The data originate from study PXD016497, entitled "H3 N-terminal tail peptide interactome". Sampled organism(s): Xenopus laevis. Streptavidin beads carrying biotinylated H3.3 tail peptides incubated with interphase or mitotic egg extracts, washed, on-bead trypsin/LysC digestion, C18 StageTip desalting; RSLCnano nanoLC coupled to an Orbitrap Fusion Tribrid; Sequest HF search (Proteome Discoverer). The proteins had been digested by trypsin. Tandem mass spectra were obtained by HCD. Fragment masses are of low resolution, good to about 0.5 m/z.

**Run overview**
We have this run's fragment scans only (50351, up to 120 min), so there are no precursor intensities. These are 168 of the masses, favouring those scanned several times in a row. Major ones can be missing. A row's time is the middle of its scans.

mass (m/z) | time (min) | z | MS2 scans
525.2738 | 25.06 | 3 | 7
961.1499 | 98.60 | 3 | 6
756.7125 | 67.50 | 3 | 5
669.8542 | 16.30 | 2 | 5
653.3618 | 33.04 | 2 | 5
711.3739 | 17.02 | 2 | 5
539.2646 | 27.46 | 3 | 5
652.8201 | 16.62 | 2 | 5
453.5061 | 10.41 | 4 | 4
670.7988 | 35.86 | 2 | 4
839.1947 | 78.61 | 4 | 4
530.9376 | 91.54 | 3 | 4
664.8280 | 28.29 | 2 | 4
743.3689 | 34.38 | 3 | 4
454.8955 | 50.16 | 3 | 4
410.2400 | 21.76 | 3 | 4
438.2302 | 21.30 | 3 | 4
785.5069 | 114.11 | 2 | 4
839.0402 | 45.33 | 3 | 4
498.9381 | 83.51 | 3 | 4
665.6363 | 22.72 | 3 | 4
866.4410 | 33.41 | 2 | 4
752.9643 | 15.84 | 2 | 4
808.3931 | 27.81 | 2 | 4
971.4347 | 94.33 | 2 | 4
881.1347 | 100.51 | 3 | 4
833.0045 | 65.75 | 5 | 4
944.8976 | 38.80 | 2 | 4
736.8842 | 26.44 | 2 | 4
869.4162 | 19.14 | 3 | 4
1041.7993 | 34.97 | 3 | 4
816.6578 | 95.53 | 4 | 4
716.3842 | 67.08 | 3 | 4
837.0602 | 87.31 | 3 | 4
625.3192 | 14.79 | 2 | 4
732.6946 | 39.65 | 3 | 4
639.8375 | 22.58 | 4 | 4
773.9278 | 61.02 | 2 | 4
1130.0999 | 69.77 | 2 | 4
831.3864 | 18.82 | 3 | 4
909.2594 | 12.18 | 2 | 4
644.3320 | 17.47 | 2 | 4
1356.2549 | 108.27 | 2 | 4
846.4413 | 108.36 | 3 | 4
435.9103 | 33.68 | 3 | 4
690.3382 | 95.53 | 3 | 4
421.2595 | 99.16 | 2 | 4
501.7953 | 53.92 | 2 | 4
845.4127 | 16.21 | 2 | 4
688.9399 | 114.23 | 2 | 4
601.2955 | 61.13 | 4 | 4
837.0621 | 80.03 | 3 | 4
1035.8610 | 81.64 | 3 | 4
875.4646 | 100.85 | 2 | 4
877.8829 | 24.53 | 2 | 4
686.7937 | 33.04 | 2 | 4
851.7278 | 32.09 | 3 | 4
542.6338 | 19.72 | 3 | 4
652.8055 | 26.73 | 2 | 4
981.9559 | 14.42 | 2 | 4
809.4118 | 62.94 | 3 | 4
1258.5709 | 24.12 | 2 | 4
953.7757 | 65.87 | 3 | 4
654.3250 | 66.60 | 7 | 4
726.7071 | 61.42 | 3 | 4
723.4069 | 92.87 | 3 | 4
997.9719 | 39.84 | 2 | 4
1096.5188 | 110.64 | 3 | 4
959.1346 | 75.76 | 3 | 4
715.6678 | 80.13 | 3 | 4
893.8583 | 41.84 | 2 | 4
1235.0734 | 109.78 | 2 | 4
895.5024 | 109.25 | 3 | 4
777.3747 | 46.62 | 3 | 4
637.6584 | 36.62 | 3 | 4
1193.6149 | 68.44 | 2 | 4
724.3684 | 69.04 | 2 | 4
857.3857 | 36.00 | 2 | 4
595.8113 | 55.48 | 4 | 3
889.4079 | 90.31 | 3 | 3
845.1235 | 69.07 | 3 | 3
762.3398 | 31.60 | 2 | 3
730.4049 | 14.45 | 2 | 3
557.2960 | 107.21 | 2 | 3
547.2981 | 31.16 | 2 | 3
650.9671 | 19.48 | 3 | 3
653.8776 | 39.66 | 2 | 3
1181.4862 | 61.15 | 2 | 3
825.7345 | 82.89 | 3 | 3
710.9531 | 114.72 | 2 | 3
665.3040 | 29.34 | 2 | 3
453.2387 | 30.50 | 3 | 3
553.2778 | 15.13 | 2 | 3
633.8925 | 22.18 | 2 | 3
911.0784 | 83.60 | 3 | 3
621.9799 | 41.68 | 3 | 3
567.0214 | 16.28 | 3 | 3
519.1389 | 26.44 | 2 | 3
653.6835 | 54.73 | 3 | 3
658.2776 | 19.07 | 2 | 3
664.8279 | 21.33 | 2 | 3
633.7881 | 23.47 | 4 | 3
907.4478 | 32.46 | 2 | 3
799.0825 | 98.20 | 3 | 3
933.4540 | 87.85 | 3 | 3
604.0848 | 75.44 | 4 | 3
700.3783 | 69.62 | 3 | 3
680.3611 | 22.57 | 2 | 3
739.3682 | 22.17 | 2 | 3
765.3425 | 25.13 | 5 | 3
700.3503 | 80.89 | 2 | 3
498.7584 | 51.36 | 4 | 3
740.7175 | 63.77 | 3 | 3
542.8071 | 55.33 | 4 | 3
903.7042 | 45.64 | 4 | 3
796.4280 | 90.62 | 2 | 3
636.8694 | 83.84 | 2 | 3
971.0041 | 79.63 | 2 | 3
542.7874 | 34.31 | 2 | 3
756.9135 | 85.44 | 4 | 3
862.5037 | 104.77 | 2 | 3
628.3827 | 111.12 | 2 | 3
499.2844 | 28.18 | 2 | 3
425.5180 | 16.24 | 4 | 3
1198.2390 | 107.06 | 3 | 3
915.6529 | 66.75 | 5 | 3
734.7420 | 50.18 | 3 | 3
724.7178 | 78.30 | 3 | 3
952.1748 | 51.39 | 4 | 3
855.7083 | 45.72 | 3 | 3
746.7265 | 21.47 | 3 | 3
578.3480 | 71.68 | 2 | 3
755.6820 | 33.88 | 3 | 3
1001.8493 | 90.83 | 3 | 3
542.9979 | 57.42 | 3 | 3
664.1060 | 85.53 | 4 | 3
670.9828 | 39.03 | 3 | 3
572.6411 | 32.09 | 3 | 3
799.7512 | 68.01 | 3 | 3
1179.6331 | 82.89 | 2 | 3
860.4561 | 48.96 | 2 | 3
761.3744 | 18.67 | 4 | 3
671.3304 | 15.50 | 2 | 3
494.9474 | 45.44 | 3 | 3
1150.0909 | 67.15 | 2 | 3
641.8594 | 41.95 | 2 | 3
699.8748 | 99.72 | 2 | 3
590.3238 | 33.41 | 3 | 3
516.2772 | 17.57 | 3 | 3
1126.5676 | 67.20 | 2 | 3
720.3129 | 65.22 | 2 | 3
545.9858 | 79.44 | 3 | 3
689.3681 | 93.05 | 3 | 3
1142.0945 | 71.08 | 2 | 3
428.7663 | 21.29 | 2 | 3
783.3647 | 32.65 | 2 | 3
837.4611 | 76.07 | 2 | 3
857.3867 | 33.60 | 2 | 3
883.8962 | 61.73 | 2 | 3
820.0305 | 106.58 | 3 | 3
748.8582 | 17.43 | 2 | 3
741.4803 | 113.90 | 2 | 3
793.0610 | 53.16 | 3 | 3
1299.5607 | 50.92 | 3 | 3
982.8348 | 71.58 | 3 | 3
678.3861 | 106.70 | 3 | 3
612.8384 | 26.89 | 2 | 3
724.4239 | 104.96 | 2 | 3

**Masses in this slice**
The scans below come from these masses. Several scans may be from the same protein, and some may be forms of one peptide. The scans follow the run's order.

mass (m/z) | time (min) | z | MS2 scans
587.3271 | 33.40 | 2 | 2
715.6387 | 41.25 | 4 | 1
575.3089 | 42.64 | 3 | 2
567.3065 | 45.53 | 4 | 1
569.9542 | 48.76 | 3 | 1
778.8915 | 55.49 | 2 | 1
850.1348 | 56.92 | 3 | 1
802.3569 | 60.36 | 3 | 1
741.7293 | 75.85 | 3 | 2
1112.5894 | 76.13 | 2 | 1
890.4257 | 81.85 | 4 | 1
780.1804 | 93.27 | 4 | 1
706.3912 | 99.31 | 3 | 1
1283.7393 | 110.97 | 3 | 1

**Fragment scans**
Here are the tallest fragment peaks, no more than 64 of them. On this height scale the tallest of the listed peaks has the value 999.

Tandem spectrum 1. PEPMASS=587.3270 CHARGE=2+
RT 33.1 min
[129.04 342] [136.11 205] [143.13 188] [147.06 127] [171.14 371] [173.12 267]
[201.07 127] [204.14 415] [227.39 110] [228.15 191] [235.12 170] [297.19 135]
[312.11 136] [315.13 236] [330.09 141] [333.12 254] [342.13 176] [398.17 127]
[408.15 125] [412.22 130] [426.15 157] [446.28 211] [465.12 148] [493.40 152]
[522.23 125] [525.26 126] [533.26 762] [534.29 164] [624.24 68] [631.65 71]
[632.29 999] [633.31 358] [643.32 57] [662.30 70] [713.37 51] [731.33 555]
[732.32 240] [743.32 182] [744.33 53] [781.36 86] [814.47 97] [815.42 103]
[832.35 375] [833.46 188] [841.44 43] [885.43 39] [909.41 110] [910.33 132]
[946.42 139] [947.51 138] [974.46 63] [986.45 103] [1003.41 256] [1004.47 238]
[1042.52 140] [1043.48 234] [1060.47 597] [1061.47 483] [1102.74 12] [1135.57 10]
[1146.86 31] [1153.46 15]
Shortlist:
* LGGNTVVSLEGK | 99%
Source protein: Cofilin-1-A (cfl1-a, P45695) (or a close relative)
Matched peaks: y1-H2O at 129.04 | a2 at 143.13 | y1 at 147.06 | b2 at 171.14 | y2 at 204.14 | b3 at 228.15 | y3-H2O at 315.13 | y3 at 333.12 | b4 at 342.13 | b5-NH3 at 426.15 | y4 at 446.28 | b6-NH3 at 525.26 | y5 at 533.26 | y5 iso1 at 534.29 | b7-NH3 at 624.24 | y6 at 632.29 | y6 iso1 at 633.31 | y7-H2O at 713.37 | y7 at 731.33 | y7 iso1 at 732.32 | y8-H2O at 814.47 | y8-NH3 at 815.42 | y8 at 832.35 | y8 iso1 at 833.46 | b9 at 841.44 | y9 at 946.42 | y10-NH3 at 986.45 | y10 at 1003.41 | y11-H2O at 1042.52 | y11-NH3 at 1043.48 | y11 at 1060.47 | y11 iso1 at 1061.47

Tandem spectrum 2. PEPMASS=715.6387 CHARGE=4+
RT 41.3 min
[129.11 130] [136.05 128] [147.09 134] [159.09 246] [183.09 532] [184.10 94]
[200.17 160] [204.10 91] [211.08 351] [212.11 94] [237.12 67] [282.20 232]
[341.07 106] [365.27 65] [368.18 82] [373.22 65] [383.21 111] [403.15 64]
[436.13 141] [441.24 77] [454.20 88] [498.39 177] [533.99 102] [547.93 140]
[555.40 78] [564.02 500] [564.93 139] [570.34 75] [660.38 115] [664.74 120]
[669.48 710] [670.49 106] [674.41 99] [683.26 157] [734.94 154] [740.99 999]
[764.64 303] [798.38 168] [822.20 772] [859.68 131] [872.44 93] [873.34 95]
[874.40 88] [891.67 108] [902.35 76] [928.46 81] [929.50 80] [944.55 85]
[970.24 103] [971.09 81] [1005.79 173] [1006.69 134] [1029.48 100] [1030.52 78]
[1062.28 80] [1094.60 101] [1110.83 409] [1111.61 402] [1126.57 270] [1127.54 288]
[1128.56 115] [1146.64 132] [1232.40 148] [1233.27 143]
Shortlist:
* SVPLATAPIAEQRADNVPTATVRQPEK | 99%
Source protein: a variant or close relative of Coatomer subunit gamma (copg1.S, A0A974HM99)
Matched peaks: y1-H2O at 129.11 | y1 at 147.09 | a2 at 159.09 | y3 at 373.22 | y10²⁺ at 564.02 | y20³⁺ at 740.99 | y21³⁺ at 764.64 | y22³⁺ at 798.38 | y23³⁺ at 822.20 | y24³⁺ at 859.68 | y8 at 928.46 | y17²⁺ at 970.24 | y18²⁺ at 1005.79 | y9 at 1029.48 | y9 iso1 at 1030.52 | y19²⁺ at 1062.28 | y20²⁺ at 1110.83 | y10 at 1126.57 | y23²⁺ at 1232.40

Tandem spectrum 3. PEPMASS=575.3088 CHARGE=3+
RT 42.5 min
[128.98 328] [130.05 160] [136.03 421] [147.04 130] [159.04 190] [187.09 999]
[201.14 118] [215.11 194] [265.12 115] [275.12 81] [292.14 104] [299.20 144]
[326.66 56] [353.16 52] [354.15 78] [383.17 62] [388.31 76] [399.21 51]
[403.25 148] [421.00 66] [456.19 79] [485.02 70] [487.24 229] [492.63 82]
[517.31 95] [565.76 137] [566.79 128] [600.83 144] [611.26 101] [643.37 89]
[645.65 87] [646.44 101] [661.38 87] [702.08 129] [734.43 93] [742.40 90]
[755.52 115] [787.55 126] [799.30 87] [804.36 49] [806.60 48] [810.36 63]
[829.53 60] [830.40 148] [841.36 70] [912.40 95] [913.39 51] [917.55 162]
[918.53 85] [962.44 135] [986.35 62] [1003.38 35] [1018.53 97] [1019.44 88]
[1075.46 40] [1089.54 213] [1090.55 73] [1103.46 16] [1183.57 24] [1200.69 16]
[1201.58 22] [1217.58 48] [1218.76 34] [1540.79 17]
Shortlist:
* TIEYQATSALEEKIK | 99%
Source protein: Leucine zipper transcription factor-like protein 1 (XELAEV_18031302mg, A0A974HFM3)
Matched peaks: y1-H2O at 128.98 | Y immonium at 136.03 | y1 at 147.04 | a2 at 187.09 | b2 at 215.11 | y3 at 388.31 | y4 at 517.31 | y11-NH3²⁺ or y11-H2O²⁺ at 600.83 | y5 at 646.44 | y6-NH3 at 742.40 | y13²⁺ at 755.52 | y7 at 830.40 | y8 at 917.55 | y8 iso1 at 918.53 | y9 at 1018.53 | y10 at 1089.54 | y10 iso1 at 1090.55 | y11 at 1217.58 | y11 iso1 at 1218.76

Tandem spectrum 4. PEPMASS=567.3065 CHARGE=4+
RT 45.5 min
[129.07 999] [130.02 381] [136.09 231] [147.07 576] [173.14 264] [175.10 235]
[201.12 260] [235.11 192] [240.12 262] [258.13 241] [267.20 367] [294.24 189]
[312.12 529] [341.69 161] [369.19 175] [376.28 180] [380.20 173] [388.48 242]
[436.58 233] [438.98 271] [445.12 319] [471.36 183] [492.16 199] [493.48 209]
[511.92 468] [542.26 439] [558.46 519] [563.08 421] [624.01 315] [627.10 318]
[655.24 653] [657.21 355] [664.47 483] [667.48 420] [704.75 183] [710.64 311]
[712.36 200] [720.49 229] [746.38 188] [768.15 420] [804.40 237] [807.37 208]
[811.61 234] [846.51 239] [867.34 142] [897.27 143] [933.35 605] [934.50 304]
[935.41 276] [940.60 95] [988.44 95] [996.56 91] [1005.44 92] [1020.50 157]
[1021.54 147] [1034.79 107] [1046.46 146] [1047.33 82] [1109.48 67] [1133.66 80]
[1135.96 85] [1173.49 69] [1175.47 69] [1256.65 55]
Shortlist:
* HELLRVQEQLSSAEKELEK | 99%
Source protein: Leucine zipper transcription factor-like protein 1 (XELAEV_18031302mg, A0A974HFM3)
Matched peaks: y1-H2O at 129.07 | y1 at 147.07 | y2-H2O at 258.13 | b2 at 267.20 | b3 at 380.20 | y6²⁺ at 388.48 | b7²⁺ at 438.98 | b9-H2O²⁺ or y10-H2O²⁺ at 558.46 | precursor-H2O⁴⁺ at 563.08 | b10²⁺ at 624.01 | b17³⁺ at 664.47 | b11²⁺ or y17³⁺ at 667.48 | y18³⁺ or b12²⁺ at 710.64 | a6 at 720.49 | b13²⁺ at 746.38 | y7 at 846.51 | y8 at 933.35 | y8 iso1 at 934.50 | b8-NH3 at 988.44 | b8 at 1005.44 | y9 at 1020.50 | y10 or b9 at 1133.66

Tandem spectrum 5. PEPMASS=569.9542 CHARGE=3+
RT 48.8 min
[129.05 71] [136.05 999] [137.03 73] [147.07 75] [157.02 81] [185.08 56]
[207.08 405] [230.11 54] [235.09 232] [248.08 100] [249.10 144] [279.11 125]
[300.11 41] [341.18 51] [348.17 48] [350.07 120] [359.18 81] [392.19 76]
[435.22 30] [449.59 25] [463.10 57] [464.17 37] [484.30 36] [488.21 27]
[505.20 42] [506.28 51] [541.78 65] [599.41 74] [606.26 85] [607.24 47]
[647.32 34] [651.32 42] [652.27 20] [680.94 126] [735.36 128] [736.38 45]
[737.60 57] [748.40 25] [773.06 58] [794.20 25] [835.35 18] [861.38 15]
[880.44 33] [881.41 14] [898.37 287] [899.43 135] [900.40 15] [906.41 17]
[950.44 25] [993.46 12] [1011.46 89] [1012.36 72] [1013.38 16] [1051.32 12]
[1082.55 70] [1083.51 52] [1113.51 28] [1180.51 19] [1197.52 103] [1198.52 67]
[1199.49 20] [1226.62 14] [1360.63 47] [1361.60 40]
Shortlist:
* YALYDALYETKETK | 99%
Source protein: Cofilin-1-A (cfl1-a, P45695) (or a close relative)
Matched peaks: y1-H2O at 129.05 | Y immonium at 136.05 | y1 at 147.07 | a2 at 207.08 | y2-H2O at 230.11 | b2 at 235.09 | y2 at 248.08 | b3 at 348.17 | y3-H2O or y6-H2O²⁺ at 359.18 | y7²⁺ at 449.59 | y4-NH3 at 488.21 | y4 at 505.20 | y8²⁺ at 506.28 | y9²⁺ at 541.78 | y10²⁺ at 599.41 | y5 at 606.26 | y11²⁺ at 680.94 | y6 at 735.36 | y6 iso1 at 736.38 | y12²⁺ at 737.60 | y7-H2O at 880.44 | y7-H2O iso1 at 881.41 | y7 at 898.37 | y7 iso1 at 899.43 | y8 at 1011.46 | y8 iso1 at 1012.36 | y9 at 1082.55 | y9 iso1 at 1083.51 | y10 at 1197.52 | y10 iso1 at 1198.52 | y11 at 1360.63 | y11 iso1 at 1361.60

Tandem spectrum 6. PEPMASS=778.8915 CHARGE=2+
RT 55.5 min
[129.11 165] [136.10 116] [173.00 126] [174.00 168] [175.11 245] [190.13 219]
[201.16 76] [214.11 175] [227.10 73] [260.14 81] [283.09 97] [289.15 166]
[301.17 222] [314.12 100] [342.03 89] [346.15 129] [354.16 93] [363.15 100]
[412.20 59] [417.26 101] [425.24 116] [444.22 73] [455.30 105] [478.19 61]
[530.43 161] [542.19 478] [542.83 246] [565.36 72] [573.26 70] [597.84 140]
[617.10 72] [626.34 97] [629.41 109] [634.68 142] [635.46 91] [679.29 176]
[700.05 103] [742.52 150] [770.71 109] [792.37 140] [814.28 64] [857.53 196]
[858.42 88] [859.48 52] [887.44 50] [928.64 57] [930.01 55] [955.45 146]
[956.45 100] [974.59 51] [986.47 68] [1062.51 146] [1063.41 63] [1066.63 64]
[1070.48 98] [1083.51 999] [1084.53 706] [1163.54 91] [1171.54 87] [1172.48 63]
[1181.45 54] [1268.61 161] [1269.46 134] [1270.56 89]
Shortlist:
* [+42.0106]-MDGQPEDLVINKR | 99%
Source protein: Nip30-prov protein (psme3ip1.S, Q7ZYN4)
Matched peaks: b1 at 174.00 | y1 at 175.11 | b2 at 289.15 | b3 at 346.15 | y3 at 417.26 | y4 at 530.43 | y9²⁺ at 542.19 | y5 at 629.41 | y6 at 742.52 | y7 at 857.53 | y7 iso1 at 858.42 | y8 at 986.47 | y9-NH3 at 1066.63 | y9 at 1083.51 | y9 iso1 at 1084.53 | y11 at 1268.61 | y11 iso1 at 1269.46

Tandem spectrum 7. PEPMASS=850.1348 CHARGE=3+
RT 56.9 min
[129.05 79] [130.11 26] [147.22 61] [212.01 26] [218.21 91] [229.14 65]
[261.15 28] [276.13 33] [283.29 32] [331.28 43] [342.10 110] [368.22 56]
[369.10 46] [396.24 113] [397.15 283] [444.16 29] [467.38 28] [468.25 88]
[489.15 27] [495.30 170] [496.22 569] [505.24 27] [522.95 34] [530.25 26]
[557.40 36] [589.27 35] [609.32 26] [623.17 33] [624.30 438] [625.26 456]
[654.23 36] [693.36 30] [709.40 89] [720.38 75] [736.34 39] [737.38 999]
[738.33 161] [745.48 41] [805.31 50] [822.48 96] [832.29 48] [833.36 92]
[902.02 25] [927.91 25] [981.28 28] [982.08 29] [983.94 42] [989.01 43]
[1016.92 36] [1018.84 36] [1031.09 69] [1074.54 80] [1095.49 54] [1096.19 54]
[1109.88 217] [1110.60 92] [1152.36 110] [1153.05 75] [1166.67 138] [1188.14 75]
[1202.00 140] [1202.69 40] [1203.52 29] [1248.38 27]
Shortlist:
* FIYNRVVLENEEVRAGAVSALAK | 90%
Source protein: Coatomer subunit gamma (copg1.S, A0A974HM99)
Matched peaks: y1 at 147.22 | y2 at 218.21 | b2 at 261.15 | y3 at 331.28 | a3 at 396.24 | b6²⁺ at 397.15 | b10²⁺ at 625.26 | y20³⁺ at 709.40 | b17²⁺ at 981.28 | b19²⁺ at 1074.54 | b20²⁺ at 1109.88 | b22²⁺ at 1202.00

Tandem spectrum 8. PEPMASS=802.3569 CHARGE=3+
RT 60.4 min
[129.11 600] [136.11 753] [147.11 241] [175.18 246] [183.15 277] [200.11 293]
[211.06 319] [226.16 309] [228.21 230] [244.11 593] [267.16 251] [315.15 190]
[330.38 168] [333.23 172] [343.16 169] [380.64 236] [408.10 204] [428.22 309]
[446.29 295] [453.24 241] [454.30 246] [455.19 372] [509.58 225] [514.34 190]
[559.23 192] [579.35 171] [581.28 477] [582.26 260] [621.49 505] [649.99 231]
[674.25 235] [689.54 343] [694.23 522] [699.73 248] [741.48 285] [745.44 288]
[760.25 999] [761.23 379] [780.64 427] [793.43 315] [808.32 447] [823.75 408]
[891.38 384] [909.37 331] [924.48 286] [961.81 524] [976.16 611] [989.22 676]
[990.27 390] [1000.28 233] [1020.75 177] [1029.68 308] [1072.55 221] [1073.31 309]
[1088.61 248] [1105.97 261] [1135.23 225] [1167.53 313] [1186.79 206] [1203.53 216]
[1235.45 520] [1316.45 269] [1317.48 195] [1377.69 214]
Shortlist:
* HEWQINTYEDVNDPCNLADK as its M+1 isotope | 99%
Source protein: Cofilin-1-A (cfl1-a, P45695)
Matched peaks: y1-H2O at 129.11 | Y immonium at 136.11 | y1 at 147.11 | b2 at 267.16 | y3-H2O at 315.15 | y3 at 333.23 | y7²⁺ at 380.64 | y4 at 446.29 | b3 at 453.24 | b7²⁺ at 455.19 | b4 at 581.28 | b5 at 694.23 | b11-NH3²⁺ or b11-H2O²⁺ at 699.73 | y7 at 760.25 | y7 iso1 at 761.23 | b6 at 808.32 | b7-H2O at 891.38 | b7 at 909.37 | y17²⁺ at 976.16 | y9 at 989.22 | y9 iso1 at 990.27 | y11 at 1203.53 | b10 at 1316.45 | b10 iso1 at 1317.48

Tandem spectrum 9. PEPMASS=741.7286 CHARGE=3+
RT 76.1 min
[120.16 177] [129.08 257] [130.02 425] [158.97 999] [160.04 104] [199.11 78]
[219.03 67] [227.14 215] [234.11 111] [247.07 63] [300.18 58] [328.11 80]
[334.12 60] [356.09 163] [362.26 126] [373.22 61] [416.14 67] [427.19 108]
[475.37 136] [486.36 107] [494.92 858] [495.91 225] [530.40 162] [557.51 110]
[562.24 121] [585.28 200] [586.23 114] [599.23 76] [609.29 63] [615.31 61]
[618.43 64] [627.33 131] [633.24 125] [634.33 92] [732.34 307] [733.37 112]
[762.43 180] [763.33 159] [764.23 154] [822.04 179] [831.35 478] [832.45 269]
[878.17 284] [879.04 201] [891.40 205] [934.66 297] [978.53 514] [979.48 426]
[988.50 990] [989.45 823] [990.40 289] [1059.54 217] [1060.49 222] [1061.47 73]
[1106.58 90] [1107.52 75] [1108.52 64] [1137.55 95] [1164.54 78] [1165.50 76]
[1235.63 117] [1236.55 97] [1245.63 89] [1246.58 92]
Shortlist:
* KEDLVFVFWAPEEASLKSK | 99%
Source protein: Cofilin-1-A (cfl1-a, P45695) (or a close relative)
Matched peaks: F immonium at 120.16 | y1-H2O at 129.08 | b2²⁺ or y1-NH3 at 130.02 | W immonium at 158.97 | y2 at 234.11 | b3-NH3 at 356.09 | y3 at 362.26 | b3 at 373.22 | y4 at 475.37 | y9²⁺ at 494.92 | y10²⁺ at 530.40 | y5 at 562.24 | b5 at 585.28 | b10-H2O²⁺ at 609.29 | y6-H2O at 615.31 | b10²⁺ at 618.43 | y6 at 633.24 | b6 at 732.34 | b6 iso1 at 733.37 | y7 at 762.43 | b14²⁺ or b7 at 831.35 | y8 at 891.40 | b8 at 978.53 | y9 at 988.50 | y10 at 1059.54 | b9 at 1164.54 | b10 at 1235.63 | b10 iso1 at 1236.55 | y11 at 1245.63

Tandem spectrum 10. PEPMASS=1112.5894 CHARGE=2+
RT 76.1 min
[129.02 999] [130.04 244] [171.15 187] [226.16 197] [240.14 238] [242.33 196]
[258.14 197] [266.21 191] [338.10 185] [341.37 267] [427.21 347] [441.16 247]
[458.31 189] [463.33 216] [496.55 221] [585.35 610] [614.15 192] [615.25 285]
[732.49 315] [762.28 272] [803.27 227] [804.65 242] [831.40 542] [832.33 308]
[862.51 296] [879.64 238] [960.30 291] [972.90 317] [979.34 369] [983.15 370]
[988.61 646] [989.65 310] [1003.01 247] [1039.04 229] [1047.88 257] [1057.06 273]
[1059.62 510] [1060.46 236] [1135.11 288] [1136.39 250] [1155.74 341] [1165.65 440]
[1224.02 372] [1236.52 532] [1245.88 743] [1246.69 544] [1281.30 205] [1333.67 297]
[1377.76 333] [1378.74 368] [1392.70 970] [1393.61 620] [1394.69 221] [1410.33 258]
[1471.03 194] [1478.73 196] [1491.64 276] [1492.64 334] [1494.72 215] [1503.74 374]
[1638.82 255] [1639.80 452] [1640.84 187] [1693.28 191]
Shortlist:
* KEDLVFVFWAPEEASLKSK as its M+1 isotope | 99%
Source protein: Cofilin-1-A (cfl1-a, P45695) (or a close relative)
Matched peaks: y1-H2O at 129.02 | b2-H2O at 240.14 | b2 at 258.14 | a4 or y4-NH3 at 458.31 | b5 at 585.35 | b6 at 732.49 | y7 at 762.28 | b7 at 831.40 | b7 iso1 at 832.33 | y9 at 988.61 | y9 iso1 at 989.65 | b18²⁺ or y18-H2O²⁺ at 1039.04 | y10 at 1059.62 | y10 iso1 at 1060.46 | y11 at 1245.88 | y11 iso1 at 1246.69 | y12 at 1392.70 | y12 iso1 at 1393.61 | y13 at 1491.64 | y14 at 1638.82

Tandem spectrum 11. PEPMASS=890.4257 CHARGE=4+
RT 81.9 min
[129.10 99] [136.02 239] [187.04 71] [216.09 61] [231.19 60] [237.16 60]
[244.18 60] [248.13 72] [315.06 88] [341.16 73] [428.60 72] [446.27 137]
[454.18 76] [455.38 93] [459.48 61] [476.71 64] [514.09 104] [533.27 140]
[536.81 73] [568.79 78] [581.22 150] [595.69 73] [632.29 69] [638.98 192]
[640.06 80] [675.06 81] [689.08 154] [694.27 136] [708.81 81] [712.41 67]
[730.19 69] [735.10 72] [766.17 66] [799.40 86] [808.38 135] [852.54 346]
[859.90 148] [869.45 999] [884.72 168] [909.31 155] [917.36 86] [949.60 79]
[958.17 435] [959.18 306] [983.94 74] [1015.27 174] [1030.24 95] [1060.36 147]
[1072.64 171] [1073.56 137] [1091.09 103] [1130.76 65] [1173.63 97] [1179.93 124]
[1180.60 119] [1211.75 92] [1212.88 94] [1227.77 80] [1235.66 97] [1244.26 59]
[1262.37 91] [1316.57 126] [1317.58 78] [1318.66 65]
Relative to scan 1, the neutral mass is about 2385.03 Da heavier. Shared peaks include scan 1's y4, y5 and y6.
Shortlist:
* HEWQINTYEDVNDPCNLADKLGGNTVVSLEGK | 99%
Source protein: Cofilin-1-A (cfl1-a, P45695)
Matched peaks: y1-H2O at 129.10 | Y immonium at 136.02 | y2-NH3 at 187.04 | y3-H2O at 315.06 | y4 at 446.27 | b7²⁺ at 455.38 | y5 at 533.27 | b8²⁺ at 536.81 | b4 at 581.22 | y6 at 632.29 | y19³⁺ at 638.98 | b5 at 694.27 | b11²⁺ or y14²⁺ at 708.81 | b6 at 808.38 | b7 or y18²⁺ at 909.31 | y19²⁺ at 958.17 | y21²⁺ at 1072.64 | y12 at 1173.63 | y23²⁺ at 1179.93 | y24²⁺ at 1244.26 | b10 at 1316.57 | b10 iso1 at 1317.58

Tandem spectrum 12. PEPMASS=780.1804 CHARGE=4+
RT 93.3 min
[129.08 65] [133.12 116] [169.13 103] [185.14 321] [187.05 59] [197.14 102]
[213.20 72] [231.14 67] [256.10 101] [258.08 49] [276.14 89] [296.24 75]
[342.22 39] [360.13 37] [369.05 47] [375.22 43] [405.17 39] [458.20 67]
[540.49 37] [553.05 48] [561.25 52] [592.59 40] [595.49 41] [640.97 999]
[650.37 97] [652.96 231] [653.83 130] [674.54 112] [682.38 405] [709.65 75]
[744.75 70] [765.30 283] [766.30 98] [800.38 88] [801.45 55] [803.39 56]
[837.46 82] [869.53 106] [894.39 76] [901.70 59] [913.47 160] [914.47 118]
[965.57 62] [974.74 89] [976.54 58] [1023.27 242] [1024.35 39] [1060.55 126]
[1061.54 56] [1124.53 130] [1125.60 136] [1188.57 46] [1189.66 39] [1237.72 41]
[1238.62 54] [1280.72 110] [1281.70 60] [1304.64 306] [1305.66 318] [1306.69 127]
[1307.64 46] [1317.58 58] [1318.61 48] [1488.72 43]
Shortlist:
* VISSRQEIFQEQLAAIPEFKELGPLFK | 99%
Source protein: a variant or close relative of Coatomer subunit gamma (copg1.S, A0A974HM99)
Matched peaks: y1-H2O at 129.08 | a2 at 185.14 | b2 at 213.20 | y2-H2O at 276.14 | y5 at 561.25 | b11-H2O²⁺ at 650.37 | y11²⁺ at 652.96 | y6 at 674.54 | y12²⁺ at 709.65 | b7 at 800.38 | b7 iso1 at 801.45 | y7 at 803.39 | y15²⁺ at 837.46 | b8 at 913.47 | b8 iso1 at 914.47 | y17²⁺ at 965.57 | b9 at 1060.55 | b10 at 1188.57 | y11 at 1304.64 | b11 at 1317.58 | b11 iso1 at 1318.61 | y13 at 1488.72

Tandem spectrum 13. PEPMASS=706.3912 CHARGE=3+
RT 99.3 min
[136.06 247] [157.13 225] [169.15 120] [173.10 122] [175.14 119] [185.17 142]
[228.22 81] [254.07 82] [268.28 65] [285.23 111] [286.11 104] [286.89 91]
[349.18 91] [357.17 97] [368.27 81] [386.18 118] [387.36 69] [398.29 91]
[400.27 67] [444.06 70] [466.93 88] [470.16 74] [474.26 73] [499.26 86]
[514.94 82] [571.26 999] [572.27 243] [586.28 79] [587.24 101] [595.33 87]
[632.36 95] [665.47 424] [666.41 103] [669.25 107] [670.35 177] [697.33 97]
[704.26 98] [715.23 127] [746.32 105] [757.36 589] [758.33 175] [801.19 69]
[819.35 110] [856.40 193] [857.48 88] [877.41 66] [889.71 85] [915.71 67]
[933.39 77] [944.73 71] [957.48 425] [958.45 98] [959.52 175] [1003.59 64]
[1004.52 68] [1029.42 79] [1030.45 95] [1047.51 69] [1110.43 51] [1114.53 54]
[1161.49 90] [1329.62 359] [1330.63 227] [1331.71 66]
Shortlist:
* ALNSTYILNGLTVSVPGLER | 99%
Source protein: a variant or close relative of Coatomer subunit gamma (copg1.S, A0A974HM99)
Matched peaks: Y immonium at 136.06 | a2 at 157.13 | y1 at 175.14 | b2 at 185.17 | b4 at 386.18 | y3-NH3 at 400.27 | b5-NH3 at 470.16 | y4 at 474.26 | y5 at 571.26 | y5 iso1 at 572.27 | b6-H2O at 632.36 | y6 at 670.35 | b7-NH3 at 746.32 | y7 at 757.36 | y7 iso1 at 758.33 | y8 at 856.40 | y8 iso1 at 857.48 | y9 at 957.48 | y9 iso1 at 958.45 | b10-H2O at 1029.42 | b10-NH3 at 1030.45 | b10 at 1047.51

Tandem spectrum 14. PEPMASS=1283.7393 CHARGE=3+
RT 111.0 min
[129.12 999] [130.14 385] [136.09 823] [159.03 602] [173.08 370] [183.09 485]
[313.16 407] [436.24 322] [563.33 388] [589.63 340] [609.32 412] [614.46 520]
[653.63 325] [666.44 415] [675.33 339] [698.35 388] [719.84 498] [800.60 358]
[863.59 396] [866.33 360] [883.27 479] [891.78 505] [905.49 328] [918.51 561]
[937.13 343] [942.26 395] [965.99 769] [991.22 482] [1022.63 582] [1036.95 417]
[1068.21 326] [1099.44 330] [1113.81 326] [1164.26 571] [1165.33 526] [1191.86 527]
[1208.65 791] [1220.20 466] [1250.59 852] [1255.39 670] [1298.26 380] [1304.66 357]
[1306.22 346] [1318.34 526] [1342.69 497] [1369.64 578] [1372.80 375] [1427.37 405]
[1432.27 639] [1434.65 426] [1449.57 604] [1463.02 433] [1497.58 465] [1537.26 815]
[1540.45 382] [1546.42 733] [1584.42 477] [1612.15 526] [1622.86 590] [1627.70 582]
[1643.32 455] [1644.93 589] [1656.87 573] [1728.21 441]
Shortlist: no peptide assigned

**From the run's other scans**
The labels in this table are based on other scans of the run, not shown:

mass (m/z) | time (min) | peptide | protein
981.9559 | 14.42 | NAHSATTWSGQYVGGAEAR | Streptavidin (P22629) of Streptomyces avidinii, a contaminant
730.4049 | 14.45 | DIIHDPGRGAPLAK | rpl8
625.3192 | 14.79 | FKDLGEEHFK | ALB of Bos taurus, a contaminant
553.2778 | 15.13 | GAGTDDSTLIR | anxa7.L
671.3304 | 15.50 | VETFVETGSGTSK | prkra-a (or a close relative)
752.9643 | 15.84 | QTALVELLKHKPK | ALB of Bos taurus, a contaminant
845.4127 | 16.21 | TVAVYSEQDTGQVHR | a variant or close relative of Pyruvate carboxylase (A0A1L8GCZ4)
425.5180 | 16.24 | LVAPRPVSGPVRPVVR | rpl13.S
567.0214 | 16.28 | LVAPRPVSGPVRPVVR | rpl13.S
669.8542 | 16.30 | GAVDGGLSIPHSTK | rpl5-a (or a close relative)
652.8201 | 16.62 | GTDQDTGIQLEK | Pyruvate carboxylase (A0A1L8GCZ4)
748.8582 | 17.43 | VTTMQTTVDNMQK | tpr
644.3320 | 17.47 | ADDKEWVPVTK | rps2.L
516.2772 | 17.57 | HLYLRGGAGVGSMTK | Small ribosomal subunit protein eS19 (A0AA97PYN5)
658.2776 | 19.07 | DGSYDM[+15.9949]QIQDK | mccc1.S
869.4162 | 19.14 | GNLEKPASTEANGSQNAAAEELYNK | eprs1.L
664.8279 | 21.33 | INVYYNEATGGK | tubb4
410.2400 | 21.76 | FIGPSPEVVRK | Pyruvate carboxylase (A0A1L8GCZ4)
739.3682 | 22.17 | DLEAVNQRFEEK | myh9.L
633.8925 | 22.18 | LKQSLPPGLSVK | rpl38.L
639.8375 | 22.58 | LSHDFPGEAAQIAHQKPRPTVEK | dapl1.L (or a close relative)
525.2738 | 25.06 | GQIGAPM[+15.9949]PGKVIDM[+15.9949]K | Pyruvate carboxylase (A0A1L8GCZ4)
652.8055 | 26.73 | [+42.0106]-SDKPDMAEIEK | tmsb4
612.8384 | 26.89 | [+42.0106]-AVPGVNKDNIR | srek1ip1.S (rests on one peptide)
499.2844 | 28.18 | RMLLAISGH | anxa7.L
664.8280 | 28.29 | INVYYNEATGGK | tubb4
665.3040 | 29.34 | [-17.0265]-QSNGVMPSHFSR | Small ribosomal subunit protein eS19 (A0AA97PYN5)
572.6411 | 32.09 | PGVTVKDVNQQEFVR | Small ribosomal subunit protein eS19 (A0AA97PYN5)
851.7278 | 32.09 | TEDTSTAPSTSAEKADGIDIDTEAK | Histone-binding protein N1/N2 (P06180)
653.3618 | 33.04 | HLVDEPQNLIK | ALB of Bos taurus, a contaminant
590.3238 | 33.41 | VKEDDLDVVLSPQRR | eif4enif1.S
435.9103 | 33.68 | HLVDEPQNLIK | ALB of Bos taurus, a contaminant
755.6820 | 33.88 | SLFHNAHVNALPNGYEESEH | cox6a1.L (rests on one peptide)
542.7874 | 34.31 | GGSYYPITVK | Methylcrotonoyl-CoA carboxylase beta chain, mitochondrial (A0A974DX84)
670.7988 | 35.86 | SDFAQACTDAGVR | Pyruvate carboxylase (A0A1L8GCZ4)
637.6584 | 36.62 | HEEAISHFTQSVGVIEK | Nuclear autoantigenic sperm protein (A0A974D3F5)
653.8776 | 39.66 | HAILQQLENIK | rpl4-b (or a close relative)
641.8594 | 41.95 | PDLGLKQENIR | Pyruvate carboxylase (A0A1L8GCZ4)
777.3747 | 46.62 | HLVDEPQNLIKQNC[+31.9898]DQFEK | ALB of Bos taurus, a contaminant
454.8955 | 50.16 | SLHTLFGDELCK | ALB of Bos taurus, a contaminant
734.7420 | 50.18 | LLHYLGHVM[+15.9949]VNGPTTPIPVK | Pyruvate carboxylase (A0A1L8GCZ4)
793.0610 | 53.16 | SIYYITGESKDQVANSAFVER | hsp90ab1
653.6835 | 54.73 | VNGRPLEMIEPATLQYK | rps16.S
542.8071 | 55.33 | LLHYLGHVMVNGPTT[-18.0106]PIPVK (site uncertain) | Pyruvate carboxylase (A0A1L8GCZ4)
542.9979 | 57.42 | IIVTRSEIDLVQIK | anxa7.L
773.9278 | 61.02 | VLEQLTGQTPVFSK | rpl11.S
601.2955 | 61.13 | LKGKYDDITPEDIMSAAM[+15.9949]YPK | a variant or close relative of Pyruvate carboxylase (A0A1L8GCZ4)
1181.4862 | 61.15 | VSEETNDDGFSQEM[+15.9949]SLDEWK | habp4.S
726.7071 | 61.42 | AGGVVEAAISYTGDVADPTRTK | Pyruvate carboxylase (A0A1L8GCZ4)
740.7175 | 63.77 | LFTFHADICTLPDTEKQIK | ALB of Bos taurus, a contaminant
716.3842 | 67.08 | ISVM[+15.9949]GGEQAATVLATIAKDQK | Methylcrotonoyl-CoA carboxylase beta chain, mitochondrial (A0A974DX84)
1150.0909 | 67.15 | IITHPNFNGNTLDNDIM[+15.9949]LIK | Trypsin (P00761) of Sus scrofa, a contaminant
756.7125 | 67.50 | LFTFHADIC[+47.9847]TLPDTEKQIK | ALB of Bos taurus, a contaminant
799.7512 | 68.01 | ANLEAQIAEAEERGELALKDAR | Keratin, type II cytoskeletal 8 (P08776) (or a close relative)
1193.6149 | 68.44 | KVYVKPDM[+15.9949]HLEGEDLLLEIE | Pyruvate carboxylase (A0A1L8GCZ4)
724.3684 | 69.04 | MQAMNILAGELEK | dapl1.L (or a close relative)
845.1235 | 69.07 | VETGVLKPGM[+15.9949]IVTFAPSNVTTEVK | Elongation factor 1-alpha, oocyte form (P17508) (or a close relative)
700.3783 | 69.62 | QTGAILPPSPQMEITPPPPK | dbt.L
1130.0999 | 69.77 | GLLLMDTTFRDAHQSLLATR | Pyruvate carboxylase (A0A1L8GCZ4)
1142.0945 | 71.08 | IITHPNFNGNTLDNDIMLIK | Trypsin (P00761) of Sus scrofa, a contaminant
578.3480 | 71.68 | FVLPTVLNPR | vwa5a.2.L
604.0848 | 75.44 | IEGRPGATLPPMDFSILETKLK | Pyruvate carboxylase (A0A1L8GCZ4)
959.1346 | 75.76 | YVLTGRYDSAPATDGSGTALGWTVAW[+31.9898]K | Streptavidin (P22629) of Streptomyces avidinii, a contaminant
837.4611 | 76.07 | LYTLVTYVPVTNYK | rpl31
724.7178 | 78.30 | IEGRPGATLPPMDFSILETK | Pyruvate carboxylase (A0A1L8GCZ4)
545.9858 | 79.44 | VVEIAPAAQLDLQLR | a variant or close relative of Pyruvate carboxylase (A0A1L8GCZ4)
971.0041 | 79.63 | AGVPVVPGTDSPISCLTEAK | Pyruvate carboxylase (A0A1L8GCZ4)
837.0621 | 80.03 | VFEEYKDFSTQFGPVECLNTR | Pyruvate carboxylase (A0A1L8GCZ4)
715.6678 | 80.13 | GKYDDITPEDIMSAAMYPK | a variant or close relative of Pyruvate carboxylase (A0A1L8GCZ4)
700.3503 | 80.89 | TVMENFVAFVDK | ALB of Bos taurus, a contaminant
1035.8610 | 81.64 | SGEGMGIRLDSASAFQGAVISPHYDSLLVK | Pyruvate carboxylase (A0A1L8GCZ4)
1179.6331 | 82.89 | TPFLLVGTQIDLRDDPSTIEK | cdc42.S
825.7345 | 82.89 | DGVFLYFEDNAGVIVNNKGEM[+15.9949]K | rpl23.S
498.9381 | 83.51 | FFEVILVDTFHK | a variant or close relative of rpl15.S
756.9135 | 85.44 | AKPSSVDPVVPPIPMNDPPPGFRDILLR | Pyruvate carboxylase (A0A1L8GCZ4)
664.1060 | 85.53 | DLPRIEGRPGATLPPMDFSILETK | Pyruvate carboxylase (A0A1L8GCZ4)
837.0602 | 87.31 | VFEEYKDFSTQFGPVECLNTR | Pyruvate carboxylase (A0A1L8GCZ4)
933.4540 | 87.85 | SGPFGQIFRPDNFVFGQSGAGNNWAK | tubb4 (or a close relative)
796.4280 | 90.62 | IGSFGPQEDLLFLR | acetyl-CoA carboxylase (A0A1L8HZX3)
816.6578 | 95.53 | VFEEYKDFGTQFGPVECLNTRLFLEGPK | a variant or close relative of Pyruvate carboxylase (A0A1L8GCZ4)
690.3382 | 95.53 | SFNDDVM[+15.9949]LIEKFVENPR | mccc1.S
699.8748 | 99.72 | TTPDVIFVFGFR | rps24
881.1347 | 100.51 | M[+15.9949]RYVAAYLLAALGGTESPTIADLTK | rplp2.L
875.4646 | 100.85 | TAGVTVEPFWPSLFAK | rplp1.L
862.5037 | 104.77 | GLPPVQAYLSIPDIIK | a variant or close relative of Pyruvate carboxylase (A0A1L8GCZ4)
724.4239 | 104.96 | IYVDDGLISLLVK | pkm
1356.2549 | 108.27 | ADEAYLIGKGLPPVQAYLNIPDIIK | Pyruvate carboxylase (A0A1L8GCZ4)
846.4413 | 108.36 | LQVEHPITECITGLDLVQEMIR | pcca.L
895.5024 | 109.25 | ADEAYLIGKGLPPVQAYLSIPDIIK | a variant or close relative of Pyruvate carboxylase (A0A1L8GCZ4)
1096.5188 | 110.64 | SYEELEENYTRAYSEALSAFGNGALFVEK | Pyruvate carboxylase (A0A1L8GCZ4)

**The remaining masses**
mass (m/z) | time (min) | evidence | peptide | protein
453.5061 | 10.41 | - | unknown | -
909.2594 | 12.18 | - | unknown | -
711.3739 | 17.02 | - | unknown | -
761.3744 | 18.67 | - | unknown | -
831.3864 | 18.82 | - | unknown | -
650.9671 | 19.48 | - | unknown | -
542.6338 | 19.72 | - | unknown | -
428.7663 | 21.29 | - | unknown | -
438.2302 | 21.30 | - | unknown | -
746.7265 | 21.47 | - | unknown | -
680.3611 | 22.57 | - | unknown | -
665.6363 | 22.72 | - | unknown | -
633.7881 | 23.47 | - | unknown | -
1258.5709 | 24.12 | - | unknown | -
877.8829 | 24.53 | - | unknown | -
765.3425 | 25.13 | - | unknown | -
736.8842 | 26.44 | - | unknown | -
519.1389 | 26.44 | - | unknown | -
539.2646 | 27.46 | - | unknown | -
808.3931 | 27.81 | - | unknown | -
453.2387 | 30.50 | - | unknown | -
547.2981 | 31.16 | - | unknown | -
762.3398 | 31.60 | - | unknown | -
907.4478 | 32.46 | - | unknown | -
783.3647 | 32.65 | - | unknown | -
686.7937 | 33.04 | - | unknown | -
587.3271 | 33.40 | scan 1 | LGGNTVVSLEGK | cfl1-a (or a close relative)
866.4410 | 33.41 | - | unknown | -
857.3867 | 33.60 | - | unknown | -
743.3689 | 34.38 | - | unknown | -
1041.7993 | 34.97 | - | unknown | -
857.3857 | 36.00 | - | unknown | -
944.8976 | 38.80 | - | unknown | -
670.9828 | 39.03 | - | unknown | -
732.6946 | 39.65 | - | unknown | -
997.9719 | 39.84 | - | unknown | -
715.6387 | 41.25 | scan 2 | SVPLATAPIAEQRADNVPTATVRQPEK | a variant or close relative of copg1.S
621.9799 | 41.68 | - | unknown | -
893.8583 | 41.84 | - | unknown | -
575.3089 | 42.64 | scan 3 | TIEYQATSALEEKIK | Leucine zipper transcription factor-like protein 1 (A0A974HFM3)
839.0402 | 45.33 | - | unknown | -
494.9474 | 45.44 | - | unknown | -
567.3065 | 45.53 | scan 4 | HELLRVQEQLSSAEKELEK | Leucine zipper transcription factor-like protein 1 (A0A974HFM3)
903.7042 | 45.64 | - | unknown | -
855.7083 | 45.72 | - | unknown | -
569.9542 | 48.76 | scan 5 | YALYDALYETKETK | cfl1-a (or a close relative)
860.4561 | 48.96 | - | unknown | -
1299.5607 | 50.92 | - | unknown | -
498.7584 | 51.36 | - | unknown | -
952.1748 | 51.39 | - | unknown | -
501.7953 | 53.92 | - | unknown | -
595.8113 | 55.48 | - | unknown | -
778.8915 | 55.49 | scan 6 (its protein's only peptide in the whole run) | [+42.0106]-MDGQPEDLVINKR | psme3ip1.S (rests on one peptide)
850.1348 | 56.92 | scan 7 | FIYNRVVLENEEVRAGAVSALAK | copg1.S
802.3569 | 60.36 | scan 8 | HEWQINTYEDVNDPCNLADK as its M+1 isotope | cfl1-a
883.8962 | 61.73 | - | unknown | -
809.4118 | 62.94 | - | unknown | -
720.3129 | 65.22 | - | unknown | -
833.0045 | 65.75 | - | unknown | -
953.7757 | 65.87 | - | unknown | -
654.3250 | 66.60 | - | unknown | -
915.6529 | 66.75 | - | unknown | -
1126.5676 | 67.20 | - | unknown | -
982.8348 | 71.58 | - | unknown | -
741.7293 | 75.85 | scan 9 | KEDLVFVFWAPEEASLKSK | cfl1-a (or a close relative)
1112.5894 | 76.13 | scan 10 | KEDLVFVFWAPEEASLKSK as its M+1 isotope | cfl1-a (or a close relative)
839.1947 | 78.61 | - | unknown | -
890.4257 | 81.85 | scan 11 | HEWQINTYEDVNDPCNLADKLGGNTVVSLEGK | cfl1-a
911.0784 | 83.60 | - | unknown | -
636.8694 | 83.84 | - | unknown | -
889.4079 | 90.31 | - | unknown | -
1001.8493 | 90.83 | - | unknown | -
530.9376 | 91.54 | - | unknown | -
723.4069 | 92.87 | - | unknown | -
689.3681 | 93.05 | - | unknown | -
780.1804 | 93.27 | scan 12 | VISSRQEIFQEQLAAIPEFKELGPLFK | a variant or close relative of copg1.S
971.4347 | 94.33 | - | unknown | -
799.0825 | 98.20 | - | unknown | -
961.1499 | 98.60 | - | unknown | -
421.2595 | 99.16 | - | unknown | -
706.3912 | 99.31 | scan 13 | ALNSTYILNGLTVSVPGLER | a variant or close relative of copg1.S
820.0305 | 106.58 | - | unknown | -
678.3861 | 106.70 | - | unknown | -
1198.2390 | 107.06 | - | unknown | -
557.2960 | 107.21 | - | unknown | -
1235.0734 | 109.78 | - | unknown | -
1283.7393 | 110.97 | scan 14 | unknown | -
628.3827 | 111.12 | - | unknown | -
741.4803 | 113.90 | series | likely an ethoxylated polymer, one of a series 44.026 Da apart in neutral mass | -
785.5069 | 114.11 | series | likely an ethoxylated polymer, one of a series 44.026 Da apart in neutral mass | -
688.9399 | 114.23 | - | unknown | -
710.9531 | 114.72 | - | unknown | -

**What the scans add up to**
- Scans 1, 5, 8, 9, 10 and 11: 5 peptides of Cofilin-1-A (cfl1-a, P45695). These scans cover residues 82-114 and 133-164 of its 168 residues. 3 of the peptides could also come from a close relative.
- Scans 2, 7, 12 and 13: 4 peptides of Coatomer subunit gamma (copg1.S, A0A974HM99) or of its close relatives.
- Scans 3 and 4: 2 peptides of Leucine zipper transcription factor-like protein 1 (XELAEV_18031302mg, A0A974HFM3). These scans cover residues 170-184 and 245-263 of its 299 residues.